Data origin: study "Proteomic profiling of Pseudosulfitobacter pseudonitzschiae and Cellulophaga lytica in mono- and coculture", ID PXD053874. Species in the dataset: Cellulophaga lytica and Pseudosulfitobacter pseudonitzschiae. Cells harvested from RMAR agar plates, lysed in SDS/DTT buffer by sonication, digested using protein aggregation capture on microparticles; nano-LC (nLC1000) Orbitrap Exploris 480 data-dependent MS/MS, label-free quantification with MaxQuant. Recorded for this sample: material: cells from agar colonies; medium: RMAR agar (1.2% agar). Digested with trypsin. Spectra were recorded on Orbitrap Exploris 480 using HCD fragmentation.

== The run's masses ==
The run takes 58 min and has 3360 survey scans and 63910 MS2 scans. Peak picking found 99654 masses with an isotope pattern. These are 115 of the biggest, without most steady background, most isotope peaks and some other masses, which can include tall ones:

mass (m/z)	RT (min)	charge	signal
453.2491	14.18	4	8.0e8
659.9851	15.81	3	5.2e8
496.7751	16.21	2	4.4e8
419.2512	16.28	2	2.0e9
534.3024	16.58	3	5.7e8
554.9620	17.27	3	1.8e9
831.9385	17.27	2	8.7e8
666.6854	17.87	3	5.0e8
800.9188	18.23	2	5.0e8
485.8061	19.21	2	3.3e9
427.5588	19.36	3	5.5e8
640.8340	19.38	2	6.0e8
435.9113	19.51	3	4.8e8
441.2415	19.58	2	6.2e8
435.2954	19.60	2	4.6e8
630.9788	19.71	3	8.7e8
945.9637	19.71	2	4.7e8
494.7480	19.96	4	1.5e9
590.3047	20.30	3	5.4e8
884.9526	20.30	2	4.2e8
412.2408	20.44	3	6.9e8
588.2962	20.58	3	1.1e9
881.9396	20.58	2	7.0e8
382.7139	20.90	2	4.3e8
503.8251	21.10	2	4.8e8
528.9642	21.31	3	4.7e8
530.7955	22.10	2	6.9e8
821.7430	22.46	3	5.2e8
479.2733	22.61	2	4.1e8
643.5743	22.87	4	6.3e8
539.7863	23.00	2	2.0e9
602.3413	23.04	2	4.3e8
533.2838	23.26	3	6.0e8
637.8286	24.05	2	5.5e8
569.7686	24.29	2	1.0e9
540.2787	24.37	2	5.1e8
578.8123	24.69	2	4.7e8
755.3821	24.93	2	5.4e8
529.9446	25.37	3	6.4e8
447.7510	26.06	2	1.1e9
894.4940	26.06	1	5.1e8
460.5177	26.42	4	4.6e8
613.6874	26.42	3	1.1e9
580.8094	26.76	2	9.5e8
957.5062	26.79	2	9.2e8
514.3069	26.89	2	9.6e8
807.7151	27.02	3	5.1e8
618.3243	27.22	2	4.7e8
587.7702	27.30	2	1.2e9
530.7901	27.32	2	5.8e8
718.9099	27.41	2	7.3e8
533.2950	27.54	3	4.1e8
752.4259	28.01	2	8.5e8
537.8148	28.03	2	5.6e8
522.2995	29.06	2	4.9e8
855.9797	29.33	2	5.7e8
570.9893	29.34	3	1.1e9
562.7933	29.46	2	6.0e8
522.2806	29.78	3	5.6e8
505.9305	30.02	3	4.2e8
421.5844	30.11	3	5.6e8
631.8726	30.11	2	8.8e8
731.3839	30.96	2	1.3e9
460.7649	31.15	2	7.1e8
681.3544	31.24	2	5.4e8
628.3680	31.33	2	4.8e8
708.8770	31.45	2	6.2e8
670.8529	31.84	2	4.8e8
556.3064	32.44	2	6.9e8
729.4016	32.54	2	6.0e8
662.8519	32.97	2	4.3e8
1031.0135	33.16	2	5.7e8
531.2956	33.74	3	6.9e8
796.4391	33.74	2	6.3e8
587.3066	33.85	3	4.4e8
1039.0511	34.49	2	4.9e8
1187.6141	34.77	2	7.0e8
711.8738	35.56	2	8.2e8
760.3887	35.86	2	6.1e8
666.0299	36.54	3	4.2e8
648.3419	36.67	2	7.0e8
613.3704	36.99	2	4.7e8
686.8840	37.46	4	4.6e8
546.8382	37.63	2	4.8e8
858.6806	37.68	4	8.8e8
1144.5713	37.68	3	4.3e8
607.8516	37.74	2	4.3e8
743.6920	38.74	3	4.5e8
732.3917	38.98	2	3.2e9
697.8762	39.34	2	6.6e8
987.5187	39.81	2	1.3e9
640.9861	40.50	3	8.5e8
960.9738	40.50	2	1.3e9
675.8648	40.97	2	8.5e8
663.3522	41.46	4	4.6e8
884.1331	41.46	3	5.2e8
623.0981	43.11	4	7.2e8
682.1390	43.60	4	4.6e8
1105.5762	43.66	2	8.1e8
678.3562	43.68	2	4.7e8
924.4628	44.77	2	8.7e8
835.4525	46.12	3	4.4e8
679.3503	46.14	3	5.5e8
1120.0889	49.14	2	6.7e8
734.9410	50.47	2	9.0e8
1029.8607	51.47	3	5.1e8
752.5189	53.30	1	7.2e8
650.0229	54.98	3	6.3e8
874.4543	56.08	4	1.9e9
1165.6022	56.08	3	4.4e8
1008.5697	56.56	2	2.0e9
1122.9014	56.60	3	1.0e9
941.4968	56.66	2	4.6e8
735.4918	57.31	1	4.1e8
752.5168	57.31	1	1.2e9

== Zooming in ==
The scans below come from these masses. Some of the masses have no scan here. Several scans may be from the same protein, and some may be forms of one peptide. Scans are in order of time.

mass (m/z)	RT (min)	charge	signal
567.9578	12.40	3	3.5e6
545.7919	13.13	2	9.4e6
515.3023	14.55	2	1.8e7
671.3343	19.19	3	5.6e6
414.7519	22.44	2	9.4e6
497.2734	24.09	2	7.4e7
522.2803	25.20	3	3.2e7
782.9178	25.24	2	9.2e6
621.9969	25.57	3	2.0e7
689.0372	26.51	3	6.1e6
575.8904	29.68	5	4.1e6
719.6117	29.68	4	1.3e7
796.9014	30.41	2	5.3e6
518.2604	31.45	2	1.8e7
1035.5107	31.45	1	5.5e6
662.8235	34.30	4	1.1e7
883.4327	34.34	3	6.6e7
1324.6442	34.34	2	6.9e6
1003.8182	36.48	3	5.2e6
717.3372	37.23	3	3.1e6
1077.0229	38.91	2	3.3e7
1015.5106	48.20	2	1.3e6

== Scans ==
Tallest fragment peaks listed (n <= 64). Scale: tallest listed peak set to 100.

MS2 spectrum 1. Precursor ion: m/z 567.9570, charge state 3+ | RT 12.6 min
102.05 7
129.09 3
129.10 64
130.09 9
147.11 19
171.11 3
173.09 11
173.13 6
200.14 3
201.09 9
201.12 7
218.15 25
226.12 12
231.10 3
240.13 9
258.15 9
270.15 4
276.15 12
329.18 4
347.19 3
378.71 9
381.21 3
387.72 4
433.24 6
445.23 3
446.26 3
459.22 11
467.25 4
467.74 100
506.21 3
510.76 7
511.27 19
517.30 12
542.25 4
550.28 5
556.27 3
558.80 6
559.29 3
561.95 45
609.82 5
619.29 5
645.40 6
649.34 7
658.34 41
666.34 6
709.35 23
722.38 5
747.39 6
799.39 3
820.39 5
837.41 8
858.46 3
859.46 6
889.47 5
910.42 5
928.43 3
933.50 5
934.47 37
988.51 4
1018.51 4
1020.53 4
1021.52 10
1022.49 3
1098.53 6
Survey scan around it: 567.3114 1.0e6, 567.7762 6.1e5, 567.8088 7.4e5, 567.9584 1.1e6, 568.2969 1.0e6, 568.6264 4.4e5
Annotation: a1 102.05, y1-H2O 129.10, y1-NH3 130.09, y1 147.11, y2-H2O 200.14, y2-NH3 201.12, y2 218.15, a2 231.10, y3-H2O 329.18, y3 347.19, y7-H2O++ 378.71, y7++ 387.72, y8++ 445.23, y4 446.26, y5 517.30, internal PSLED 542.25, precursor-H2O+++ 561.95, y11++ 609.82, y6 645.40, y12-H2O++ 649.34, y12++ 658.34, b6-H2O 666.34, y13++ 722.38, y8 889.47, b8-H2O 910.42, b8 928.43, y9 1018.51
Leading candidate: EEKPSLEDEKAVEAK - 99%

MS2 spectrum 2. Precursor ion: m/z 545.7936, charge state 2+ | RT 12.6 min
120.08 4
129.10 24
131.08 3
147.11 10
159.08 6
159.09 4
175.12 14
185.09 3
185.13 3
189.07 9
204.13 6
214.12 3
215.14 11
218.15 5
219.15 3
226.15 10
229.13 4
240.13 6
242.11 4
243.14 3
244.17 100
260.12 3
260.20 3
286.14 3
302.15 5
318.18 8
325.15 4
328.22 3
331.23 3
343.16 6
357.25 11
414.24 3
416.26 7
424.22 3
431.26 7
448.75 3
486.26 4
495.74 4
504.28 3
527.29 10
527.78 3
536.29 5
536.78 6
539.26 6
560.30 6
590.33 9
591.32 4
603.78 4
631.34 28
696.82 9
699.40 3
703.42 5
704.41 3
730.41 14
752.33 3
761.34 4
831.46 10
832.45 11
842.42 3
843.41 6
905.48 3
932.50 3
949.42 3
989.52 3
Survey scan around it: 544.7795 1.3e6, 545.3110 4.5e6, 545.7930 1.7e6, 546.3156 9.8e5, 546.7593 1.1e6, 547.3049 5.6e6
Annotation: y1-H2O 129.10, a2 131.08, y1 147.11, b2 159.08, y2 204.13, b3-H2O 242.11, b3 260.12, y3 318.18, b4-H2O 343.16, y4-NH3 414.24, y4 431.26, y10-H2O++ 486.26, precursor-H2O++ 536.78, y5 560.30, y6 631.34, y7 730.41, y8 831.46, y9 932.50, y10 989.52
Leading candidate: TGTTVAEINGK - 99%

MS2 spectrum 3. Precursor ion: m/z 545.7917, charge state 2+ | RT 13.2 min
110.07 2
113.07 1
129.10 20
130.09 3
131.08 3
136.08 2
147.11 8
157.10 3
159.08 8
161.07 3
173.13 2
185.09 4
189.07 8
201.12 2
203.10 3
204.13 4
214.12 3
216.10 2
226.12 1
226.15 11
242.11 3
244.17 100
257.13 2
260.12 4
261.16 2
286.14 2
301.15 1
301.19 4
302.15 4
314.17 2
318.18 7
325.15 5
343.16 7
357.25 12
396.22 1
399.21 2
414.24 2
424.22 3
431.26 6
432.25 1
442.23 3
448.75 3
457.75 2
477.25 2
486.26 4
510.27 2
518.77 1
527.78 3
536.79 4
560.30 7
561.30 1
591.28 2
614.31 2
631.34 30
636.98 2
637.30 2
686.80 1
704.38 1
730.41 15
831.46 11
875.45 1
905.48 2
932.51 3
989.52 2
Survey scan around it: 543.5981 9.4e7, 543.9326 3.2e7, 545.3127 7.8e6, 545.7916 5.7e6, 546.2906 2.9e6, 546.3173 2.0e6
The same precursor as scan 2. Shared peaks include that scan's y3, y4, y5, y6, y7, y8, y9 and y10.
Annotation: y1-H2O 129.10, y1-NH3 130.09, a2 131.08, y1 147.11, b2 159.08, y2 204.13, b3-H2O 242.11, b3 260.12, y3-NH3 301.15, internal AEI 314.17, y3 318.18, b4-H2O 343.16, y4-NH3 414.24, y4 431.26, b5-H2O 442.23, y9-H2O++ 457.75, y10-H2O++ 486.26, precursor-H2O++ 536.79, y5 560.30, y6-NH3 614.31, y6 631.34, y7 730.41, y8 831.46, y9 932.51, y10 989.52
Leading candidate: TGTTVAEINGK - 99%

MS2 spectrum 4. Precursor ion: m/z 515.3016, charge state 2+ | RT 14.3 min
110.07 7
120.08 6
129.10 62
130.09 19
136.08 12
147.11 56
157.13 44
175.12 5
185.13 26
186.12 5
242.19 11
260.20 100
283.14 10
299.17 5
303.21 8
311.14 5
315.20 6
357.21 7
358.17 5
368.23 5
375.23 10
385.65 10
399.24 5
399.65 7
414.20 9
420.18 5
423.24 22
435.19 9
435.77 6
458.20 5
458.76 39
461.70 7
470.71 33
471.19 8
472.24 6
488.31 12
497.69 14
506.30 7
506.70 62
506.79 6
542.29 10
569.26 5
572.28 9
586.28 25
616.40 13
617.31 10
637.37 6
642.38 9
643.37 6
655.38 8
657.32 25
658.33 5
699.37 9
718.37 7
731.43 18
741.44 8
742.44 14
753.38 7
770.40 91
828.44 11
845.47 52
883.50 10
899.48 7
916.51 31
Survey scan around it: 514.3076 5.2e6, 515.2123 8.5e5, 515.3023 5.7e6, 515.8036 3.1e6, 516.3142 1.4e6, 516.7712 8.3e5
Annotation: y1-H2O 129.10, y1-NH3 130.09, y1 147.11, a2 157.13, b2 185.13, y2-H2O 242.19, y2 260.20, b3 299.17, y3-H2O 357.21, internal NDK 358.17, y3 375.23, b4 414.20, y7++ 423.24, y8++ 458.76, internal DKID 472.24, y4 488.31, precursor-H2O++ 506.30, precursor-NH3++ 506.79, b5 542.29, y5 616.40, b6-H2O 637.37, b6 655.38, y6 731.43, b7-NH3 753.38, b7 770.40, y7-NH3 828.44, y7 845.47, y8-NH3 899.48, y8 916.51
Leading candidate: LANDKIDIK - 99%

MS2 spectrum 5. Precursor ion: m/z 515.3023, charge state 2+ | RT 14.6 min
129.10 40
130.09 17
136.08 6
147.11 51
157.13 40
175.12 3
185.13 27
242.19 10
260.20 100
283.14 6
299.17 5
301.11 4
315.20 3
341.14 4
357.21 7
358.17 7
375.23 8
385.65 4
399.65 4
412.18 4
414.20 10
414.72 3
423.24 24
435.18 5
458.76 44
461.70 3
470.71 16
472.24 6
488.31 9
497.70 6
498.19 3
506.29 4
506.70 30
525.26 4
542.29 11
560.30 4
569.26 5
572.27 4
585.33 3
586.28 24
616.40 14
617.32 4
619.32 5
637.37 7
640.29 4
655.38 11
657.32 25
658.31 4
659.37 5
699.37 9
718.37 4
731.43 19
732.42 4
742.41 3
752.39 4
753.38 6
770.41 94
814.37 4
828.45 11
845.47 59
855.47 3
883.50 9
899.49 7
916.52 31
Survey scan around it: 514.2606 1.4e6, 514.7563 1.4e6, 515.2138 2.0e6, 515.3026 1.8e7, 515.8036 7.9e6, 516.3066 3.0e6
The same precursor as scan 4 and at about the same time. Shared peaks include that scan's y3, y4, y5, y6, y7, y7++, y8 and y8++.
Annotation: y1-H2O 129.10, y1-NH3 130.09, y1 147.11, a2 157.13, b2 185.13, y2-H2O 242.19, y2 260.20, b3 299.17, internal AND 301.11, y3-H2O 357.21, internal NDK 358.17, y3 375.23, b4 414.20, y7++ 423.24, y8++ 458.76, y4 488.31, b5-NH3 525.26, b5 542.29, y5 616.40, b6-H2O 637.37, b6 655.38, y6 731.43, a7 742.41, b7-H2O 752.39, b7-NH3 753.38, b7 770.41, y7-NH3 828.45, y7 845.47, b8 883.50, y8-NH3 899.49, y8 916.52
Leading candidate: LANDKIDIK - 99%

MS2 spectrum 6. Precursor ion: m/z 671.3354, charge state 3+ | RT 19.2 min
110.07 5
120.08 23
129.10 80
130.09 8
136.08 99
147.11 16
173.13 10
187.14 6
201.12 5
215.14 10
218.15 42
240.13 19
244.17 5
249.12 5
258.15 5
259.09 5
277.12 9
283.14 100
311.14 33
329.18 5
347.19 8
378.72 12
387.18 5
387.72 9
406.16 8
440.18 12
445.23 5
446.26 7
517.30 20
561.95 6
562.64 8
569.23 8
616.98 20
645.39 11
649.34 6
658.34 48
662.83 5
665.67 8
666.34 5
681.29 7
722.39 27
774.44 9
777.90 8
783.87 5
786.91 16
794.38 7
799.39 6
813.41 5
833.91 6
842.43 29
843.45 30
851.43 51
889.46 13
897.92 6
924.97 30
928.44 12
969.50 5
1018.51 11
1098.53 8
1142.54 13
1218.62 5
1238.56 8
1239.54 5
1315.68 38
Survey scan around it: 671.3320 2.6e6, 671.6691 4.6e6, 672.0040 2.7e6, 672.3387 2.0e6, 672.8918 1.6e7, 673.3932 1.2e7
Against scan 1, this peptide measures about 310.14 Da heavier. The peaks in common include that scan's y5, y6, y7++, y8, y8++, y9, y12++ and y13++. Moved by the same mass: scan 1's b8 to 1238.56 (b10 here).
Annotation: imm. F 120.08, y1-H2O 129.10, y1-NH3 130.09, imm. Y 136.08, y1 147.11, y2-NH3 201.12, y2 218.15, internal EK-H2O 240.13, internal FE-CO 249.12, internal EK 258.15, internal EE 259.09, internal FE 277.12, a2 283.14, b2 311.14, y3-H2O 329.18, y3 347.19, y7-H2O++ 378.72, y7++ 387.72, internal FEE 406.16, b3 440.18, y8++ 445.23, y4 446.26, y5 517.30, b4 569.23, y16+++ 616.98, y6 645.39, y12-H2O++ 649.34, y12++ 658.34, y13++ 722.39, y7 774.44, y14-H2O++ 777.90, b13++ 783.87, y14++ 786.91, b6 794.38, y15-H2O++ 842.43, y15++ 851.43, y8 889.46, b15++ 897.92, y16++ 924.97, y9 1018.51, y11 1218.62, b10 1238.56, y12 1315.68
Leading candidate: YFEEKPSLEDEKAVEAK - 99%

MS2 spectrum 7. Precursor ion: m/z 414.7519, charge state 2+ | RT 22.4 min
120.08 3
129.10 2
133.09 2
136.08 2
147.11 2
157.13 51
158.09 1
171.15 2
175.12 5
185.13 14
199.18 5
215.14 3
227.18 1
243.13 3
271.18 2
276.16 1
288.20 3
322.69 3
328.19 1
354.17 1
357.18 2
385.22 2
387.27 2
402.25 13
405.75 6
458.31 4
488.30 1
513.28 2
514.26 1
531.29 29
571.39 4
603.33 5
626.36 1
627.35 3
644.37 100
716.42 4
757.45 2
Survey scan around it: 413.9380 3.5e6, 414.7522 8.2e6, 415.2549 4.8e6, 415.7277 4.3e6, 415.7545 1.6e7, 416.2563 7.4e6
Annotation: a2 157.13, y1-NH3 158.09, y1 175.12, b2 185.13, internal IL-CO 199.18, internal LE-CO 215.14, internal IL 227.18, internal LE 243.13, y2-NH3 271.18, y2 288.20, y5++ 322.69, internal LEN 357.18, y3-NH3 385.22, y3 402.25, precursor-H2O++ 405.75, y4-H2O 513.28, y4-NH3 514.26, y4 531.29, y5-H2O 626.36, y5-NH3 627.35, y5 644.37
Leading candidate: AILENIR - 95%

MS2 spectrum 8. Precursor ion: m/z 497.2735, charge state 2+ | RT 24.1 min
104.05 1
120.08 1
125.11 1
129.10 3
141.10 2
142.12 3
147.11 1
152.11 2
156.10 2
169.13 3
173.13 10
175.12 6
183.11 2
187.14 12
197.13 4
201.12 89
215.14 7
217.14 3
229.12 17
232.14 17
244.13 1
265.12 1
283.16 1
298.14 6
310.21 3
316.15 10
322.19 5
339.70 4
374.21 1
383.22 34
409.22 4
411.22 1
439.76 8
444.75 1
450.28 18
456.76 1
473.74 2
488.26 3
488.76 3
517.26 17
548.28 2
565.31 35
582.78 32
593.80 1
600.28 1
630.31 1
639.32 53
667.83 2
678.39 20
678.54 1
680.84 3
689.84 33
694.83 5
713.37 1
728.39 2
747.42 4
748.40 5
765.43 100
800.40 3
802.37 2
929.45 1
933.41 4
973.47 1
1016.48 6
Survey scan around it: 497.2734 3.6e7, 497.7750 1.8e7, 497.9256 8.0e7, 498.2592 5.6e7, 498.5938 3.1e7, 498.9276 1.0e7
Annotation: imm. F 120.08, y1 175.12, a2 201.12, b2 229.12, internal DK 244.13, y4++ 283.16, b3-H2O 298.14, b3 316.15, y2 322.19, y5++ 339.70, y6-H2O++ 374.21, y6++ 383.22, b4-H2O 411.22, y7++ 439.76, y3 450.28, precursor-H2O++ 488.26, precursor-NH3++ 488.76, y4-NH3 548.28, y4 565.31, y5 678.39, y6-H2O 747.42, y6-NH3 748.40, y6 765.43
Leading candidate: DISIDKFR - 99%

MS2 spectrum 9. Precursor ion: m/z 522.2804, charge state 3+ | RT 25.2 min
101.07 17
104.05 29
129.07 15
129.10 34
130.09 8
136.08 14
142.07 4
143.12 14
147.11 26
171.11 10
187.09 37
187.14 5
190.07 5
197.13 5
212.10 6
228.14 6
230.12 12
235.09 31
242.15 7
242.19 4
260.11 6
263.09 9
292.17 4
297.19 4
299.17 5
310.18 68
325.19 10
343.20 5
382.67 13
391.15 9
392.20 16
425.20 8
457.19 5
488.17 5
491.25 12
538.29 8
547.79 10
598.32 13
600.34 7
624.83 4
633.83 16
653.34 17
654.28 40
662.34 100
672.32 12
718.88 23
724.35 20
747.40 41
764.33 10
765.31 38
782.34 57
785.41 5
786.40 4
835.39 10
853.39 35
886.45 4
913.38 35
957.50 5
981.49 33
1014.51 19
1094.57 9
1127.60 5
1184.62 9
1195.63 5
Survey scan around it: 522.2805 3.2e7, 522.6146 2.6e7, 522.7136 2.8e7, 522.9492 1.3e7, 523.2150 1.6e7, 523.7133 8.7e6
Annotation: a2 101.07, b2 129.07, y1-H2O 129.10, y1-NH3 130.09, imm. Y 136.08, internal GL-CO 143.12, y1 147.11, internal GL 171.11, internal GAT-H2O 212.10, internal GLG 228.14, internal GAT 230.12, b3 242.15, internal LK 242.19, y2-H2O 292.17, b4 299.17, y2 310.18, internal LGAT 343.20, y3 425.20, y8++ 491.25, y4 538.29, y9++ 547.79, y10++ 598.32, y11-H2O++ 624.83, y11++ 633.83, y12-H2O++ 653.34, y12++ 662.34, y13++ 718.88, y6 724.35, y14++ 747.40, y7-H2O 835.39, y7 853.39, y8 981.49, y9 1094.57, y10 1195.63
Leading candidate: AGLGATLKEGELDYK - 99%
Probable second peptide in the scan: MMQMMGGMK (2+), giving b2 263.09, b3 391.15, y4 392.20, y6 654.28, y7 782.34, y8 913.38

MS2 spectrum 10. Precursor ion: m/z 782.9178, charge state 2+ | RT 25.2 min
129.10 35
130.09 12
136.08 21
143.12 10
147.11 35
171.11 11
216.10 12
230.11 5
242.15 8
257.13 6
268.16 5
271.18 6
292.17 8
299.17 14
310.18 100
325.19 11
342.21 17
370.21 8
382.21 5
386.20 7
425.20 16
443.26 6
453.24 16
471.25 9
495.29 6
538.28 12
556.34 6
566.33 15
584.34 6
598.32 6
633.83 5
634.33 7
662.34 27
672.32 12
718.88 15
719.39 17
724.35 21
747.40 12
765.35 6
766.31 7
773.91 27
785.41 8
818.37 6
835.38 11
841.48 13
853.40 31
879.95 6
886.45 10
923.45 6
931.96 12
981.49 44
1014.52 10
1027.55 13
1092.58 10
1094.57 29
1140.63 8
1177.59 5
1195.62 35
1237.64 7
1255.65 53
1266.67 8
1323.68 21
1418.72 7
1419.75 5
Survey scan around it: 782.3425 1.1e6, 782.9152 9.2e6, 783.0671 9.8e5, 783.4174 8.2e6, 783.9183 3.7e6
Same neutral mass as scan 9, in a different charge state and at about the same time. The peaks in common include that scan's y8, y9, y10, y10++, y11++, y12++, y13++ and y14++.
Annotation: y1-H2O 129.10, y1-NH3 130.09, imm. Y 136.08, internal GL-CO 143.12, y1 147.11, internal GL 171.11, internal GAT 230.11, b3 242.15, a4 271.18, y2-H2O 292.17, b4 299.17, y2 310.18, a5 342.21, b5 370.21, y3 425.20, a6 443.26, b6-H2O 453.24, b6 471.25, a7 556.34, b7-H2O 566.33, b7 584.34, y10++ 598.32, y11++ 633.83, y11++ 13C 634.33, y12++ 662.34, y13++ 718.88, y13++ 13C 719.39, y6 724.35, y14++ 747.40, precursor-H2O++ 773.91, y7-H2O 835.38, b9 841.48, y7 853.40, y8 981.49, b11 1027.55, y9 1094.57, b12 1140.63, y10 1195.62, b13-H2O 1237.64, b13 1255.65, y11 1266.67, y12 1323.68, b14 1418.72, y13-NH3 1419.75
Leading candidate: AGLGATLKEGELDYK - 99%

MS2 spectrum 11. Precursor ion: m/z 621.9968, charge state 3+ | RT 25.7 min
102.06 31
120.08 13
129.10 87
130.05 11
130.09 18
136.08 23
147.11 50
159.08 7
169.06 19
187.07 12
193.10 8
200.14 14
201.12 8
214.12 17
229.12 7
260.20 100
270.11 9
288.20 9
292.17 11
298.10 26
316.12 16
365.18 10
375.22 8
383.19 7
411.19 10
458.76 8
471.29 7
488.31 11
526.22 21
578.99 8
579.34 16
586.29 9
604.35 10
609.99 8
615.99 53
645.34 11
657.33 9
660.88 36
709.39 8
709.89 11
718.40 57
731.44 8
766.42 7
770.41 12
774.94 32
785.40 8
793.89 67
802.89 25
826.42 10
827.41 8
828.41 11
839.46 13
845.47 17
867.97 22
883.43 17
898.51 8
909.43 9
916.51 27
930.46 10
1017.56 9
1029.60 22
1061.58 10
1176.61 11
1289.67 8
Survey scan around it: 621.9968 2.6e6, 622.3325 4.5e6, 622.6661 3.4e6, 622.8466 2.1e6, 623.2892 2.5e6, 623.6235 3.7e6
Against scan 5, this peptide measures about 834.38 Da heavier. The peaks in common include scan 5's y1, y2, y3, y4, y6, y7, y8 and y8++.
Annotation: a1 102.06, y1-H2O 129.10, y1-NH3 130.09, imm. Y 136.08, y1 147.11, a2 159.08, b2-H2O 169.06, b2 187.07, internal LD-CO 201.12, internal LD 229.12, y2 260.20, internal YK 292.17, b3-H2O 298.10, b3 316.12, y3 375.22, b4-H2O 411.19, y8++ 458.76, y4 488.31, b5-H2O 526.22, y15+++ 578.99, y10++ 579.34, precursor-H2O+++ 615.99, y11++ 660.88, y12-H2O++ 709.39, y12-NH3++ 709.89, y12++ 718.40, y6 731.44, y13-NH3++ 766.42, y13++ 774.94, b14-H2O++ 793.89, b14++ 802.89, y14++ 839.46, y7 845.47, y15++ 867.97, y8-H2O 898.51, y8 916.51, b8-H2O 930.46, y9 1029.60
Leading candidate: EGELDYKLANDKIDIK - 99%

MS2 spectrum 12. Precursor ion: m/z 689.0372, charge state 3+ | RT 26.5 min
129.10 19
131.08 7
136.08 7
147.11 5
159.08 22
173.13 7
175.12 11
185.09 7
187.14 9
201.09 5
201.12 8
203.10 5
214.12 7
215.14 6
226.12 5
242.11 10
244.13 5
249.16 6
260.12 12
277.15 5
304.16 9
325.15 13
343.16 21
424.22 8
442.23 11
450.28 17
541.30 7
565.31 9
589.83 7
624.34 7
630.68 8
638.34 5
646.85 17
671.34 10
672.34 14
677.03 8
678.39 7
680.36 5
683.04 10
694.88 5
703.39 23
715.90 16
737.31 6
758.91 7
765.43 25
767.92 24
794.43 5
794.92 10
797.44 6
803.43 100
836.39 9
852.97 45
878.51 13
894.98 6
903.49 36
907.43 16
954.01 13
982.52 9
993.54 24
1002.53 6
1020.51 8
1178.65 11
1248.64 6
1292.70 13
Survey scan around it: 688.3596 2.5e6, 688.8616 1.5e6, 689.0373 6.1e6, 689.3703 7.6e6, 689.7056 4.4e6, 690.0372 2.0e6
Compared with scan 2, the neutral mass is about 974.52 Da heavier. Recurring here: scan 2's b2 and b3. Shifted by that mass: scan 2's y2 to 1178.65 (y10 here), y3 to 1292.70 (y11 here).
Annotation: a2 131.08, b2 159.08, internal TV-CO 173.13, y1 175.12, internal TT-H2O 185.09, internal AE 201.09, internal TV 201.12, internal TT 203.10, b3-H2O 242.11, internal KD 244.13, b3 260.12, b4-H2O 343.16, b5-H2O 442.23, y3 450.28, y4 565.31, y10++ 589.83, y11-NH3++ 638.34, y11++ 646.85, y5 678.39, precursor-H2O+++ 683.04, y12-NH3++ 694.88, y12++ 703.39, y13-H2O++ 758.91, y6 765.43, y13++ 767.92, y14-H2O++ 794.43, y14-NH3++ 794.92, y14++ 803.43, y15++ 852.97, y7 878.51, y16-NH3++ 894.98, y16++ 903.49, y17++ 954.01, y18++ 982.52, y8 993.54, y10 1178.65, y11 1292.70
Leading candidate: TGTTVAEINGKDISIDKFR - 99%

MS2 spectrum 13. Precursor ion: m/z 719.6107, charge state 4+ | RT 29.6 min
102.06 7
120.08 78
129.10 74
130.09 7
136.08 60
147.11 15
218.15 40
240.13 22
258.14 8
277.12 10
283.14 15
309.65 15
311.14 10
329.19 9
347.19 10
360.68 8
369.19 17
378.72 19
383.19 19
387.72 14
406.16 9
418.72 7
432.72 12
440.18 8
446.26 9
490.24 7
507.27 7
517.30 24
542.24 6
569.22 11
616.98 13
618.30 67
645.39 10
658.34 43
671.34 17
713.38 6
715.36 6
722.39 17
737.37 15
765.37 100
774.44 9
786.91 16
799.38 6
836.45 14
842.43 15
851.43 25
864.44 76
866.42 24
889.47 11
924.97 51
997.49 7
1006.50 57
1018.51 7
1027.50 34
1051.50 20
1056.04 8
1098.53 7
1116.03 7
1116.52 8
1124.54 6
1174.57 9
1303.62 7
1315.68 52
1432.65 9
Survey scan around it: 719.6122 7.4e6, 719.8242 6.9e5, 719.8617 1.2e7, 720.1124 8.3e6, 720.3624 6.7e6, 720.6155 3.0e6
Against scan 6, the neutral mass is about 863.43 Da heavier. Shared peaks include scan 6's y9, y12, y12++, y13++, y14++, y15++, y16++ and y16+++. Shifted by that mass: scan 6's b2 to 1174.57 (b9 here), b3 to 1303.62 (b10 here), b4 to 1432.65 (b11 here).
Annotation: imm. E 102.06, imm. F 120.08, y1-H2O 129.10, y1-NH3 130.09, imm. Y 136.08, y1 147.11, y2 218.15, internal EK-H2O 240.13, internal EK 258.14, internal FE 277.12, internal YF-CO 283.14, b5++ 309.65, internal YF 311.14, y3-H2O 329.19, y3 347.19, y7-H2O++ 378.72, b6++ 383.19, y7++ 387.72, internal FEE 406.16, b7++ 432.72, internal YFE 440.18, y4 446.26, b4 490.24, y5 517.30, internal PSLED 542.24, internal YFEE 569.22, y16+++ 616.98, b5 618.30, y6 645.39, y12++ 658.34, y17+++ 671.34, y13-H2O++ 713.38, y13++ 722.39, a6 737.37, b6 765.37, y7 774.44, y14++ 786.91, a7 836.45, y15-H2O++ 842.43, y15++ 851.43, b7 864.44, y8 889.47, y16++ 924.97, y17-H2O++ 997.49, y17++ 1006.50, y9 1018.51, b8 1027.50, b17++ 1051.50, y18++ 1056.04, b9 1174.57, b10 1303.62, y12 1315.68, b11 1432.65
Leading candidate: ARDFQFVYFEEKPSLEDEKAVEAK - 99%

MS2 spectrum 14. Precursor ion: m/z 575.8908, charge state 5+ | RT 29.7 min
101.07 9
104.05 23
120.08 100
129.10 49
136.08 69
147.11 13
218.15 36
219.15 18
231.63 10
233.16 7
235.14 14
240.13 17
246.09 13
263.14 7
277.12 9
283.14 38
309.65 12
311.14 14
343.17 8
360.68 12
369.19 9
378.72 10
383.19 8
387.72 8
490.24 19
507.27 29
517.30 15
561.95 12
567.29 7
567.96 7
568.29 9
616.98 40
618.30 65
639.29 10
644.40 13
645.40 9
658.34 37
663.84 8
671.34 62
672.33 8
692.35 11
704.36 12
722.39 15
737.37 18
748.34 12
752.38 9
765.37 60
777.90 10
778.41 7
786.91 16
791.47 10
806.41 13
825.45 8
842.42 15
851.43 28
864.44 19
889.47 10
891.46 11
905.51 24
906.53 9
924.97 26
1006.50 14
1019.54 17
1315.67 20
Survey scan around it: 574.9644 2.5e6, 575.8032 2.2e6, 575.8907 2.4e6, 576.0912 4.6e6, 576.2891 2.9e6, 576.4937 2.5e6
The same neutral mass as scan 13, in a different charge state and at about the same time. Recurring here: that scan's y12++, y13++, y14++, y15++, y16++, y16+++, y17++ and y17+++.
Annotation: imm. Q 101.07, imm. F 120.08, y1-H2O 129.10, imm. Y 136.08, y1 147.11, y2 218.15, internal VY-CO 235.14, internal VY 263.14, internal FE 277.12, internal YF-CO 283.14, b5++ 309.65, internal YF 311.14, b3 343.17, y7-H2O++ 378.72, b6++ 383.19, y7++ 387.72, b4 490.24, y5 517.30, y15+++ 567.96, y15+++ 13C 568.29, y16+++ 616.98, b5 618.30, y6 645.40, y12++ 658.34, y17+++ 671.34, y18+++ 704.36, y13++ 722.39, a6 737.37, b6-NH3 748.34, b6 765.37, y14-H2O++ 777.90, y14++ 786.91, y15-H2O++ 842.42, y15++ 851.43, b7 864.44, y8 889.47, y16++ 924.97, y17++ 1006.50, y12 1315.67
Leading candidate: ARDFQFVYFEEKPSLEDEKAVEAK - 99%

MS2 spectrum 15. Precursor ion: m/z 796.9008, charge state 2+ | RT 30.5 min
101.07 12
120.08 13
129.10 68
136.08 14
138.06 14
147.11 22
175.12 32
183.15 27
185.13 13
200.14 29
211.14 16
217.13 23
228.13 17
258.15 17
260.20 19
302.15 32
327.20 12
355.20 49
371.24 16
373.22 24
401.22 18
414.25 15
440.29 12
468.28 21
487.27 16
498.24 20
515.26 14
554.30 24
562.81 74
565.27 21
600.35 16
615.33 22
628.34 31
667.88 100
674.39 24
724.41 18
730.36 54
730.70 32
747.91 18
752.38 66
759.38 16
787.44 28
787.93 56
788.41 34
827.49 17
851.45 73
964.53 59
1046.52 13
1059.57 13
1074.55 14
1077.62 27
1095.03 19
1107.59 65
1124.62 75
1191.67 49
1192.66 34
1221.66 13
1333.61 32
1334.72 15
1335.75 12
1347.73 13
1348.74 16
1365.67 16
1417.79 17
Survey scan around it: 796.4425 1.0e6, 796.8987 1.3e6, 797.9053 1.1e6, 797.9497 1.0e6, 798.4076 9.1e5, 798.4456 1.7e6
Annotation: imm. F 120.08, y1-H2O 129.10, y1 147.11, a2 200.14, b2 228.13, y2 260.20, y9++ 554.30, y9 1107.59, b11 1333.61, y11 1365.67
Leading candidate: NIEEFLDRNSDLK - 90%

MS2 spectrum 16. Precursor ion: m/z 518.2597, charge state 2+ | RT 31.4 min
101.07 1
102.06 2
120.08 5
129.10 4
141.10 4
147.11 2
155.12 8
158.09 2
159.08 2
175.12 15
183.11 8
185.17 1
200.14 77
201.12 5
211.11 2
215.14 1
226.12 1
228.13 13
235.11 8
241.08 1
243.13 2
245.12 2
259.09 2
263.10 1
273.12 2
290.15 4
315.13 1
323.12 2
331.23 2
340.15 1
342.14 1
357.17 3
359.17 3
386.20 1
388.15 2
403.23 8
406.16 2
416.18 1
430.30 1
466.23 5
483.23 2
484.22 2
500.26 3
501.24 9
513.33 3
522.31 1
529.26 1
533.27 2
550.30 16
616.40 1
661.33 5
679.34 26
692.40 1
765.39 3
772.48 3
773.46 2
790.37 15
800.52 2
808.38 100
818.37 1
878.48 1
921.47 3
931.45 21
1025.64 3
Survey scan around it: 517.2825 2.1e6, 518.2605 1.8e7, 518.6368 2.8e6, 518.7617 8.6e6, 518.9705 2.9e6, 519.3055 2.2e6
Compared with scan 15, this peptide measures about 557.28 Da lighter. Recurring here: that scan's b2. Moved by the same mass: scan 15's y9 to 550.30 (y4 here), y11 to 808.38 (y6 here).
Annotation: imm. E 102.06, imm. F 120.08, y1-NH3 158.09, y1 175.12, a2 200.14, b2-NH3 211.11, internal IE-CO 215.14, b2 228.13, internal EE-H2O 241.08, internal IE 243.13, internal EE 259.09, y2-NH3 273.12, y2 290.15, b3-NH3 340.15, b3 357.17, y3-NH3 386.20, internal EEF-H2O 388.15, y3 403.23, internal EEF 406.16, y4-NH3 533.27, y4 550.30, y5-H2O 661.33, y5 679.34, y6-H2O 790.37, y6 808.38, y7 921.47
Leading candidate: NIEEFLDR - 99%

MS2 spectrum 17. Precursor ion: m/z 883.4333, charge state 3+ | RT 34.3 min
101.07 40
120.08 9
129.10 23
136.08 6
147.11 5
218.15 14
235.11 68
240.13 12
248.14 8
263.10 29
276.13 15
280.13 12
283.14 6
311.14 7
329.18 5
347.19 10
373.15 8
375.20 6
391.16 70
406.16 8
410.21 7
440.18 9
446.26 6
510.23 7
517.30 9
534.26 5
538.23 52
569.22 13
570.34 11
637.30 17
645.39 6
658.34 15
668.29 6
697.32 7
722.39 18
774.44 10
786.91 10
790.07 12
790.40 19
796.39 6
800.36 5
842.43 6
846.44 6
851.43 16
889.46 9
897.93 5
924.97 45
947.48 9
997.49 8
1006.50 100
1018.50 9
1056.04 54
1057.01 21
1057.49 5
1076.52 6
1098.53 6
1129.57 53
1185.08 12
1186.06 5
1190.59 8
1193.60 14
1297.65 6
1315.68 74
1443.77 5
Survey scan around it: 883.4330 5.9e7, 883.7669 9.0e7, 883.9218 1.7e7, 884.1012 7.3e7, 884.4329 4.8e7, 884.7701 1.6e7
Compared with scan 13, this peptide measures about 227.14 Da lighter. Shared peaks include that scan's y12, y12++, y13++, y14++, y15++, y16++, y17++ and y18++. Moved by the same mass: scan 13's b4 to 263.10 (b2 here), b5 to 391.16 (b3 here), b6 to 538.23 (b4 here), b7 to 637.30 (b5 here), b8 to 800.36 (b6 here).
Annotation: imm. Q 101.07, imm. F 120.08, y1-H2O 129.10, imm. Y 136.08, y1 147.11, y2 218.15, a2 235.11, internal FQ-CO 248.14, b2 263.10, internal FQ 276.13, internal YF-CO 283.14, internal YF 311.14, y3-H2O 329.18, y3 347.19, b3-H2O 373.15, internal QFV 375.20, b3 391.16, internal FEE 406.16, internal FVY 410.21, internal YFE 440.18, y4 446.26, a4 510.23, y5 517.30, b4 538.23, internal YFEE 569.22, b5 637.30, y6 645.39, y12++ 658.34, y13++ 722.39, y7 774.44, y14++ 786.91, b6 800.36, y15-H2O++ 842.43, y15++ 851.43, y8 889.46, y16++ 924.97, y17-H2O++ 997.49, y17++ 1006.50, y9 1018.50, y18++ 1056.04, b17-H2O++ 1057.49, y19++ 1129.57, y20-NH3++ 1185.08, y20++ 1193.60, y12-H2O 1297.65, y12 1315.68, y13 1443.77
Leading candidate: DFQFVYFEEKPSLEDEKAVEAK - 99%

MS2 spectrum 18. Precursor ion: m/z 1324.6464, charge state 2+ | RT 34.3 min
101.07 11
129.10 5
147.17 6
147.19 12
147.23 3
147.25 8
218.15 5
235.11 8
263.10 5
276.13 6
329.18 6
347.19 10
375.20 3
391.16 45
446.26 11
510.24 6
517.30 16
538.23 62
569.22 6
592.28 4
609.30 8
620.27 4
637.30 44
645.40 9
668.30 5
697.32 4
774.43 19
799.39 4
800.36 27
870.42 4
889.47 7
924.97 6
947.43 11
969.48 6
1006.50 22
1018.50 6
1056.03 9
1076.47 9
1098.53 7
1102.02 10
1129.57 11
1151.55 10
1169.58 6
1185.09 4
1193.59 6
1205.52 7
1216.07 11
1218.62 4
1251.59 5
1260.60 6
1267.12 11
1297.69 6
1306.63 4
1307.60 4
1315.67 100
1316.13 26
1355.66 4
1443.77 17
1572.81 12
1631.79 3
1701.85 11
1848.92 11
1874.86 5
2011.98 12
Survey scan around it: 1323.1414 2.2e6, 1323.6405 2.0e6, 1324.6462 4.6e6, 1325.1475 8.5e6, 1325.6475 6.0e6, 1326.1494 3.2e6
The same neutral mass as scan 17, in a different charge state and at about the same time. Shared peaks include that scan's y9, y12, y13, y16++, y17++, y18++, y19++ and y20++.
Annotation: imm. Q 101.07, y1-H2O 129.10, y2 218.15, a2 235.11, b2 263.10, internal FQ 276.13, y3-H2O 329.18, y3 347.19, internal QFV 375.20, b3 391.16, y4 446.26, a4 510.24, y5 517.30, b4 538.23, internal YFEE 569.22, a5 609.30, b5-NH3 620.27, b5 637.30, y6 645.40, y7 774.43, b6 800.36, y8 889.47, y16++ 924.97, b7 947.43, y17++ 1006.50, y9 1018.50, y18++ 1056.03, b8 1076.47, b18++ 1102.02, y19++ 1129.57, b19++ 1151.55, y20-NH3++ 1185.09, y20++ 1193.59, b9 1205.52, b20++ 1216.07, y11 1218.62, b21++ 1251.59, y21++ 1267.12, y12 1315.67, precursor-NH3++ 1316.13, y13 1443.77, y14 1572.81, y15 1701.85, y16 1848.92, b15 1874.86, y17 2011.98
Leading candidate: DFQFVYFEEKPSLEDEKAVEAK - 99%

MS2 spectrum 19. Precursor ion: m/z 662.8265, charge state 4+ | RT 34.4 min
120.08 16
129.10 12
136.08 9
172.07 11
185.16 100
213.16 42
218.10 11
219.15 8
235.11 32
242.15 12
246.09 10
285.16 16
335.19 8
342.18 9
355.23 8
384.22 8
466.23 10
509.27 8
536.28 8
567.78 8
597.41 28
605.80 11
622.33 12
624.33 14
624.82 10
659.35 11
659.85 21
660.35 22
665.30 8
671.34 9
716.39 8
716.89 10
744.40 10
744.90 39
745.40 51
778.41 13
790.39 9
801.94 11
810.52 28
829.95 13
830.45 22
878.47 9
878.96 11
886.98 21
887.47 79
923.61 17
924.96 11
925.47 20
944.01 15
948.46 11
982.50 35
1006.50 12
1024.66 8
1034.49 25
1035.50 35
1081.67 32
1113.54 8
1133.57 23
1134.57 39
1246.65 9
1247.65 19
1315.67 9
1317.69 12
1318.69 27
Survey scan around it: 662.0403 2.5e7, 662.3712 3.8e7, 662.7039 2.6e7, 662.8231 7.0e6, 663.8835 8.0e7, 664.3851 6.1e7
The same neutral mass as scan 17, in a different charge state and at about the same time. Shared peaks include that scan's y12, y16++ and y17++.
Annotation: imm. F 120.08, y1-H2O 129.10, imm. Y 136.08, a2 235.11, y17+++ 671.34, y14-NH3++ 778.41, y16++ 924.96, y16++ 13C 925.47, y17++ 1006.50, y12 1315.67
Leading candidate: DFQFVYFEEKPSLEDEKAVEAK - 60%
Probable second peptide in the scan: VLNGLGIAIVSTSHGVMTSK (3+), giving b2 213.16, y3 335.19, y4 466.23, y6 622.33, y10 1034.49, y11 1133.57, y12 1246.65, y13 1317.69

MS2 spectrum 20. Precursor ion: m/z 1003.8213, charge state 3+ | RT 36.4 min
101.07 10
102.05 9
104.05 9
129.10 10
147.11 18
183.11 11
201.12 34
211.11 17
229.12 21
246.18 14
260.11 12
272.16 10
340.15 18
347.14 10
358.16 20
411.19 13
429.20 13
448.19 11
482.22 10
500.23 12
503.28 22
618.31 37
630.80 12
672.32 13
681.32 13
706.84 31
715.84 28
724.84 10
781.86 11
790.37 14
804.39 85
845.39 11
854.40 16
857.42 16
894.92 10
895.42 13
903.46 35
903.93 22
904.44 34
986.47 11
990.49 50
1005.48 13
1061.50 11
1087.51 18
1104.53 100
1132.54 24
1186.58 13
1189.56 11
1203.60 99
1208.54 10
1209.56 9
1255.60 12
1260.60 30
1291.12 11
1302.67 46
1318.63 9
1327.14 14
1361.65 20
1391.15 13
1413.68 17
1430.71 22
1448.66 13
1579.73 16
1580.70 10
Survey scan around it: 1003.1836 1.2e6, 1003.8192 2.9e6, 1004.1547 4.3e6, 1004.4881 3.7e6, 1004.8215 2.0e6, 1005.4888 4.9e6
Annotation: imm. Q 101.07, a1 102.05, imm. M 104.05, y1-H2O 129.10, y1 147.11, a2 201.12, b2-H2O 211.11, b2 229.12, y2 246.18, internal MQ 260.11, b3-H2O 340.15, internal SMQ 347.14, b3 358.16, b4-H2O 411.19, b4 429.20, internal TSMQ 448.19, b5-H2O 482.22, b5 500.23, y4 503.28, y5 618.31, b13++ 630.80, b14-H2O++ 672.32, b14++ 681.32, b15-H2O++ 715.84, b15++ 724.84, b16-NH3++ 781.86, b16++ 790.37, y6 804.39, b17-H2O++ 845.39, b17++ 854.40, b8 857.42, b18-H2O++ 894.92, b18-NH3++ 895.42, y7 903.46, b18++ 903.93, b18++ 13C 904.44, b9-H2O 986.47, y8 990.49, b10 1061.50, y9-NH3 1087.51, y9 1104.53, b11 1132.54, y10-NH3 1186.58, b12 1189.56, y10 1203.60, y23++ 1255.60, b13 1260.60, y24++ 1291.12, y11 1302.67, b14 1361.65, y26++ 1391.15, y12-NH3 1413.68, y12 1430.71, b15 1448.66, b16 1579.73
Leading candidate: EVEAASNRFGAGATSMQVVNSVWDQEVK - 99%

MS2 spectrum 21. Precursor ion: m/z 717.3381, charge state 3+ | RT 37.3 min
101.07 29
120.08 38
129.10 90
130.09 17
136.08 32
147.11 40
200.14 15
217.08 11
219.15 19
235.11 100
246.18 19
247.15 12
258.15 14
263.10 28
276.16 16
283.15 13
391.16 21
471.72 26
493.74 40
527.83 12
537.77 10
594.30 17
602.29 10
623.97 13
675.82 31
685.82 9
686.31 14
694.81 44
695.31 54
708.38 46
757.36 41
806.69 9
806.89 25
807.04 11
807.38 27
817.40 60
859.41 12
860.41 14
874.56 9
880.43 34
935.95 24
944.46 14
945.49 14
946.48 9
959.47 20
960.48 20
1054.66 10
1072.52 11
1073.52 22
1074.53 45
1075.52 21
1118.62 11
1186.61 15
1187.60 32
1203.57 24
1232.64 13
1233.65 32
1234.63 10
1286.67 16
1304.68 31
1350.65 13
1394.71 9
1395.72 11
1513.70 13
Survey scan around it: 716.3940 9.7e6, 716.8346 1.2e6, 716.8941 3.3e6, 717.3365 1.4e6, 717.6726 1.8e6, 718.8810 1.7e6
Compared with scan 17, the neutral mass is about 498.29 Da lighter. The peaks in common include scan 17's b2, b3 and y1. Moved by the same mass, divided by the ion's charge: that scan's y7 to 276.16 (y2 here), y12 to 817.40 (y7 here), y13 to 945.49 (y8 here), y14++ to 537.77 (y9++ here), y15++ to 602.29 (y10++ here).
Annotation: imm. Q 101.07, imm. F 120.08, y1-H2O 129.10, y1-NH3 130.09, imm. Y 136.08, y1 147.11, internal FV-CO 219.15, a2 235.11, internal FV 247.15, y2-H2O 258.15, b2 263.10, y2 276.16, b3 391.16, y9++ 537.77, y10++ 602.29, y11++ 675.82, y12++ 757.36, y13++ 806.89, b13-NH3++ 807.38, y7 817.40, b14++ 880.43, y15-NH3++ 935.95, y15++ 944.46, y8 945.49, y9 1074.53, y10 1203.57, y11 1350.65, y12 1513.70
Leading candidate: DFQFVYFEEKPSLEDEK - 99%

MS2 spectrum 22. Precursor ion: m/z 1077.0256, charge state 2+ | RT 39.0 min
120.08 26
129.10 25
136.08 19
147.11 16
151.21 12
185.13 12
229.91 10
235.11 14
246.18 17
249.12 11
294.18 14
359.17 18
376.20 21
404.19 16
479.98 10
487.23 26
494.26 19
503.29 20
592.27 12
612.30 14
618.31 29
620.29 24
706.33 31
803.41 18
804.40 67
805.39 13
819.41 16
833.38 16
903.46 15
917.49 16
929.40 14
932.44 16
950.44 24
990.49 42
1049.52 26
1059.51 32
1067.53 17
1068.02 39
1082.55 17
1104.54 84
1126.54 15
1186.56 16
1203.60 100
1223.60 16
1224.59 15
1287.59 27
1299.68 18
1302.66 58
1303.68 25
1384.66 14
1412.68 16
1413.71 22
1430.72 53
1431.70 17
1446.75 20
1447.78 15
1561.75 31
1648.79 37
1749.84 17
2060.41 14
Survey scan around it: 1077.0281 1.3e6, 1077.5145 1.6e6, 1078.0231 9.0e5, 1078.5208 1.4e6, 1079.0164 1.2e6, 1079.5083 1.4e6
Against scan 20, this peptide measures about 856.41 Da lighter. Recurring here: that scan's y5, y6, y7, y8, y9, y10, y11 and y12. Moved by the same mass: that scan's b13 to 404.19 (b5 here), b15 to 592.27 (b7 here).
Annotation: imm. F 120.08, y1-H2O 129.10, y1 147.11, y2 246.18, a5 376.20, b5 404.19, b6-H2O 487.23, y4 503.29, b7 592.27, y5 618.31, y6 804.40, y7 903.46, b10-H2O 932.44, b10 950.44, y8 990.49, b11 1049.52, precursor-H2O++ 1068.02, y9 1104.54, y10-NH3 1186.56, y10 1203.60, y11 1302.66, y12-NH3 1413.71, y12 1430.72, y13 1561.75, y14 1648.79, y15 1749.84
Leading candidate: FGAGATSMQVVNSVWDQEVK - 99%

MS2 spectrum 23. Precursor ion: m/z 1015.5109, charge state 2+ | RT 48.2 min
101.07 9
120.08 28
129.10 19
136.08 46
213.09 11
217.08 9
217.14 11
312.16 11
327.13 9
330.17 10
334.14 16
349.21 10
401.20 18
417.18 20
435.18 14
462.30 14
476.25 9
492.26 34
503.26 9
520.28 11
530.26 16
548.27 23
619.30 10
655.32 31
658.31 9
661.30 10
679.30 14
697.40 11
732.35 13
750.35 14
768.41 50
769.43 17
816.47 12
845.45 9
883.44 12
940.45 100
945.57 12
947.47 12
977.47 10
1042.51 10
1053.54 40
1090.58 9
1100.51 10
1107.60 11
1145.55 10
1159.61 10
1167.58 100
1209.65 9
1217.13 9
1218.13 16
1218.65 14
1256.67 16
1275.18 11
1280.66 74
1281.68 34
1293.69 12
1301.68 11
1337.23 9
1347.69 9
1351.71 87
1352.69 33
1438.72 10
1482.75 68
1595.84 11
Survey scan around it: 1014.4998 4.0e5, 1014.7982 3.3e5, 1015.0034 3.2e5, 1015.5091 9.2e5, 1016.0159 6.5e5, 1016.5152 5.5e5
Annotation: imm. F 120.08, imm. Y 136.08, internal DT 217.08, internal DTL-H2O 312.16, internal DTL 330.17, b3 334.14, internal ADTL 401.20, b4-H2O 417.18, b4 435.18, y4 492.26, a5 520.28, b5-H2O 530.26, b5 548.27, y5 655.32, b6-H2O 661.30, b6 679.30, b7-H2O 732.35, b7 750.35, y6 768.41, y7 883.44, y8 940.45, b9 977.47, y9 1053.54, b10 1090.58, y10 1167.58, y11 1280.66, y12 1351.71, y13 1482.75, y14 1595.84
Leading candidate: FADTLMALNIGDIYGPYR - 99%

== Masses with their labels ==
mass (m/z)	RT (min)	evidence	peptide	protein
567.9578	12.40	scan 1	EEKPSLEDEKAVEAK	Periplasmic chaperone PpiD (F0RCF1)
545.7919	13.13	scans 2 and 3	TGTTVAEINGK	Periplasmic chaperone PpiD (F0RCF1)
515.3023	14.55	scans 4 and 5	LANDKIDIK	Periplasmic chaperone PpiD (F0RCF1)
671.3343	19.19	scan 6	YFEEKPSLEDEKAVEAK	Periplasmic chaperone PpiD (F0RCF1)
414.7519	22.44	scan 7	AILENIR	Periplasmic chaperone PpiD (F0RCF1)
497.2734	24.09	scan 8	DISIDKFR	Periplasmic chaperone PpiD (F0RCF1)
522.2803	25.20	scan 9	AGLGATLKEGELDYK	Periplasmic chaperone PpiD (F0RCF1)
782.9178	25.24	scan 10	AGLGATLKEGELDYK	Periplasmic chaperone PpiD (F0RCF1)
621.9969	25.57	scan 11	EGELDYKLANDKIDIK	Periplasmic chaperone PpiD (F0RCF1)
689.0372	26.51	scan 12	TGTTVAEINGKDISIDKFR	Periplasmic chaperone PpiD (F0RCF1)
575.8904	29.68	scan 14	ARDFQFVYFEEKPSLEDEKAVEAK	Periplasmic chaperone PpiD (F0RCF1)
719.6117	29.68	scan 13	ARDFQFVYFEEKPSLEDEKAVEAK	Periplasmic chaperone PpiD (F0RCF1)
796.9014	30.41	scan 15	NIEEFLDRNSDLK	Periplasmic chaperone PpiD (F0RCF1)
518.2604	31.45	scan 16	NIEEFLDR	Periplasmic chaperone PpiD (F0RCF1)
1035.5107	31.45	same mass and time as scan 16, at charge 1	NIEEFLDR	Periplasmic chaperone PpiD (F0RCF1)
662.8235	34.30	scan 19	DFQFVYFEEKPSLEDEKAVEAK (uncertain)	Periplasmic chaperone PpiD (F0RCF1), if the peptide is right
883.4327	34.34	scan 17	DFQFVYFEEKPSLEDEKAVEAK	Periplasmic chaperone PpiD (F0RCF1)
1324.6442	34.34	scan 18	DFQFVYFEEKPSLEDEKAVEAK	Periplasmic chaperone PpiD (F0RCF1)
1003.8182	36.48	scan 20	EVEAASNRFGAGATSMQVVNSVWDQEVK	Periplasmic chaperone PpiD (F0RCF1)
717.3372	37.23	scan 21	DFQFVYFEEKPSLEDEK	Periplasmic chaperone PpiD (F0RCF1)
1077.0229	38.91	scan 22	FGAGATSMQVVNSVWDQEVK	Periplasmic chaperone PpiD (F0RCF1)
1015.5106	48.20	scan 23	FADTLMALNIGDIYGPYR	Periplasmic chaperone PpiD (F0RCF1)

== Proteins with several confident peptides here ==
- Scans 1, 2, 3, 4, 5, 6, 7, 8, 9, 10, 11, 12, 13, 14, 15, 16, 17, 18, 20, 21, 22 and 23: 17 peptides of Periplasmic chaperone PpiD (Celly_0796, F0RCF1). These scans cover residues 2-8, 41-59, 61-88, 176-199, 236-259, 282-294 and 309-326 of its 700 residues. Scan 19 may belong here too.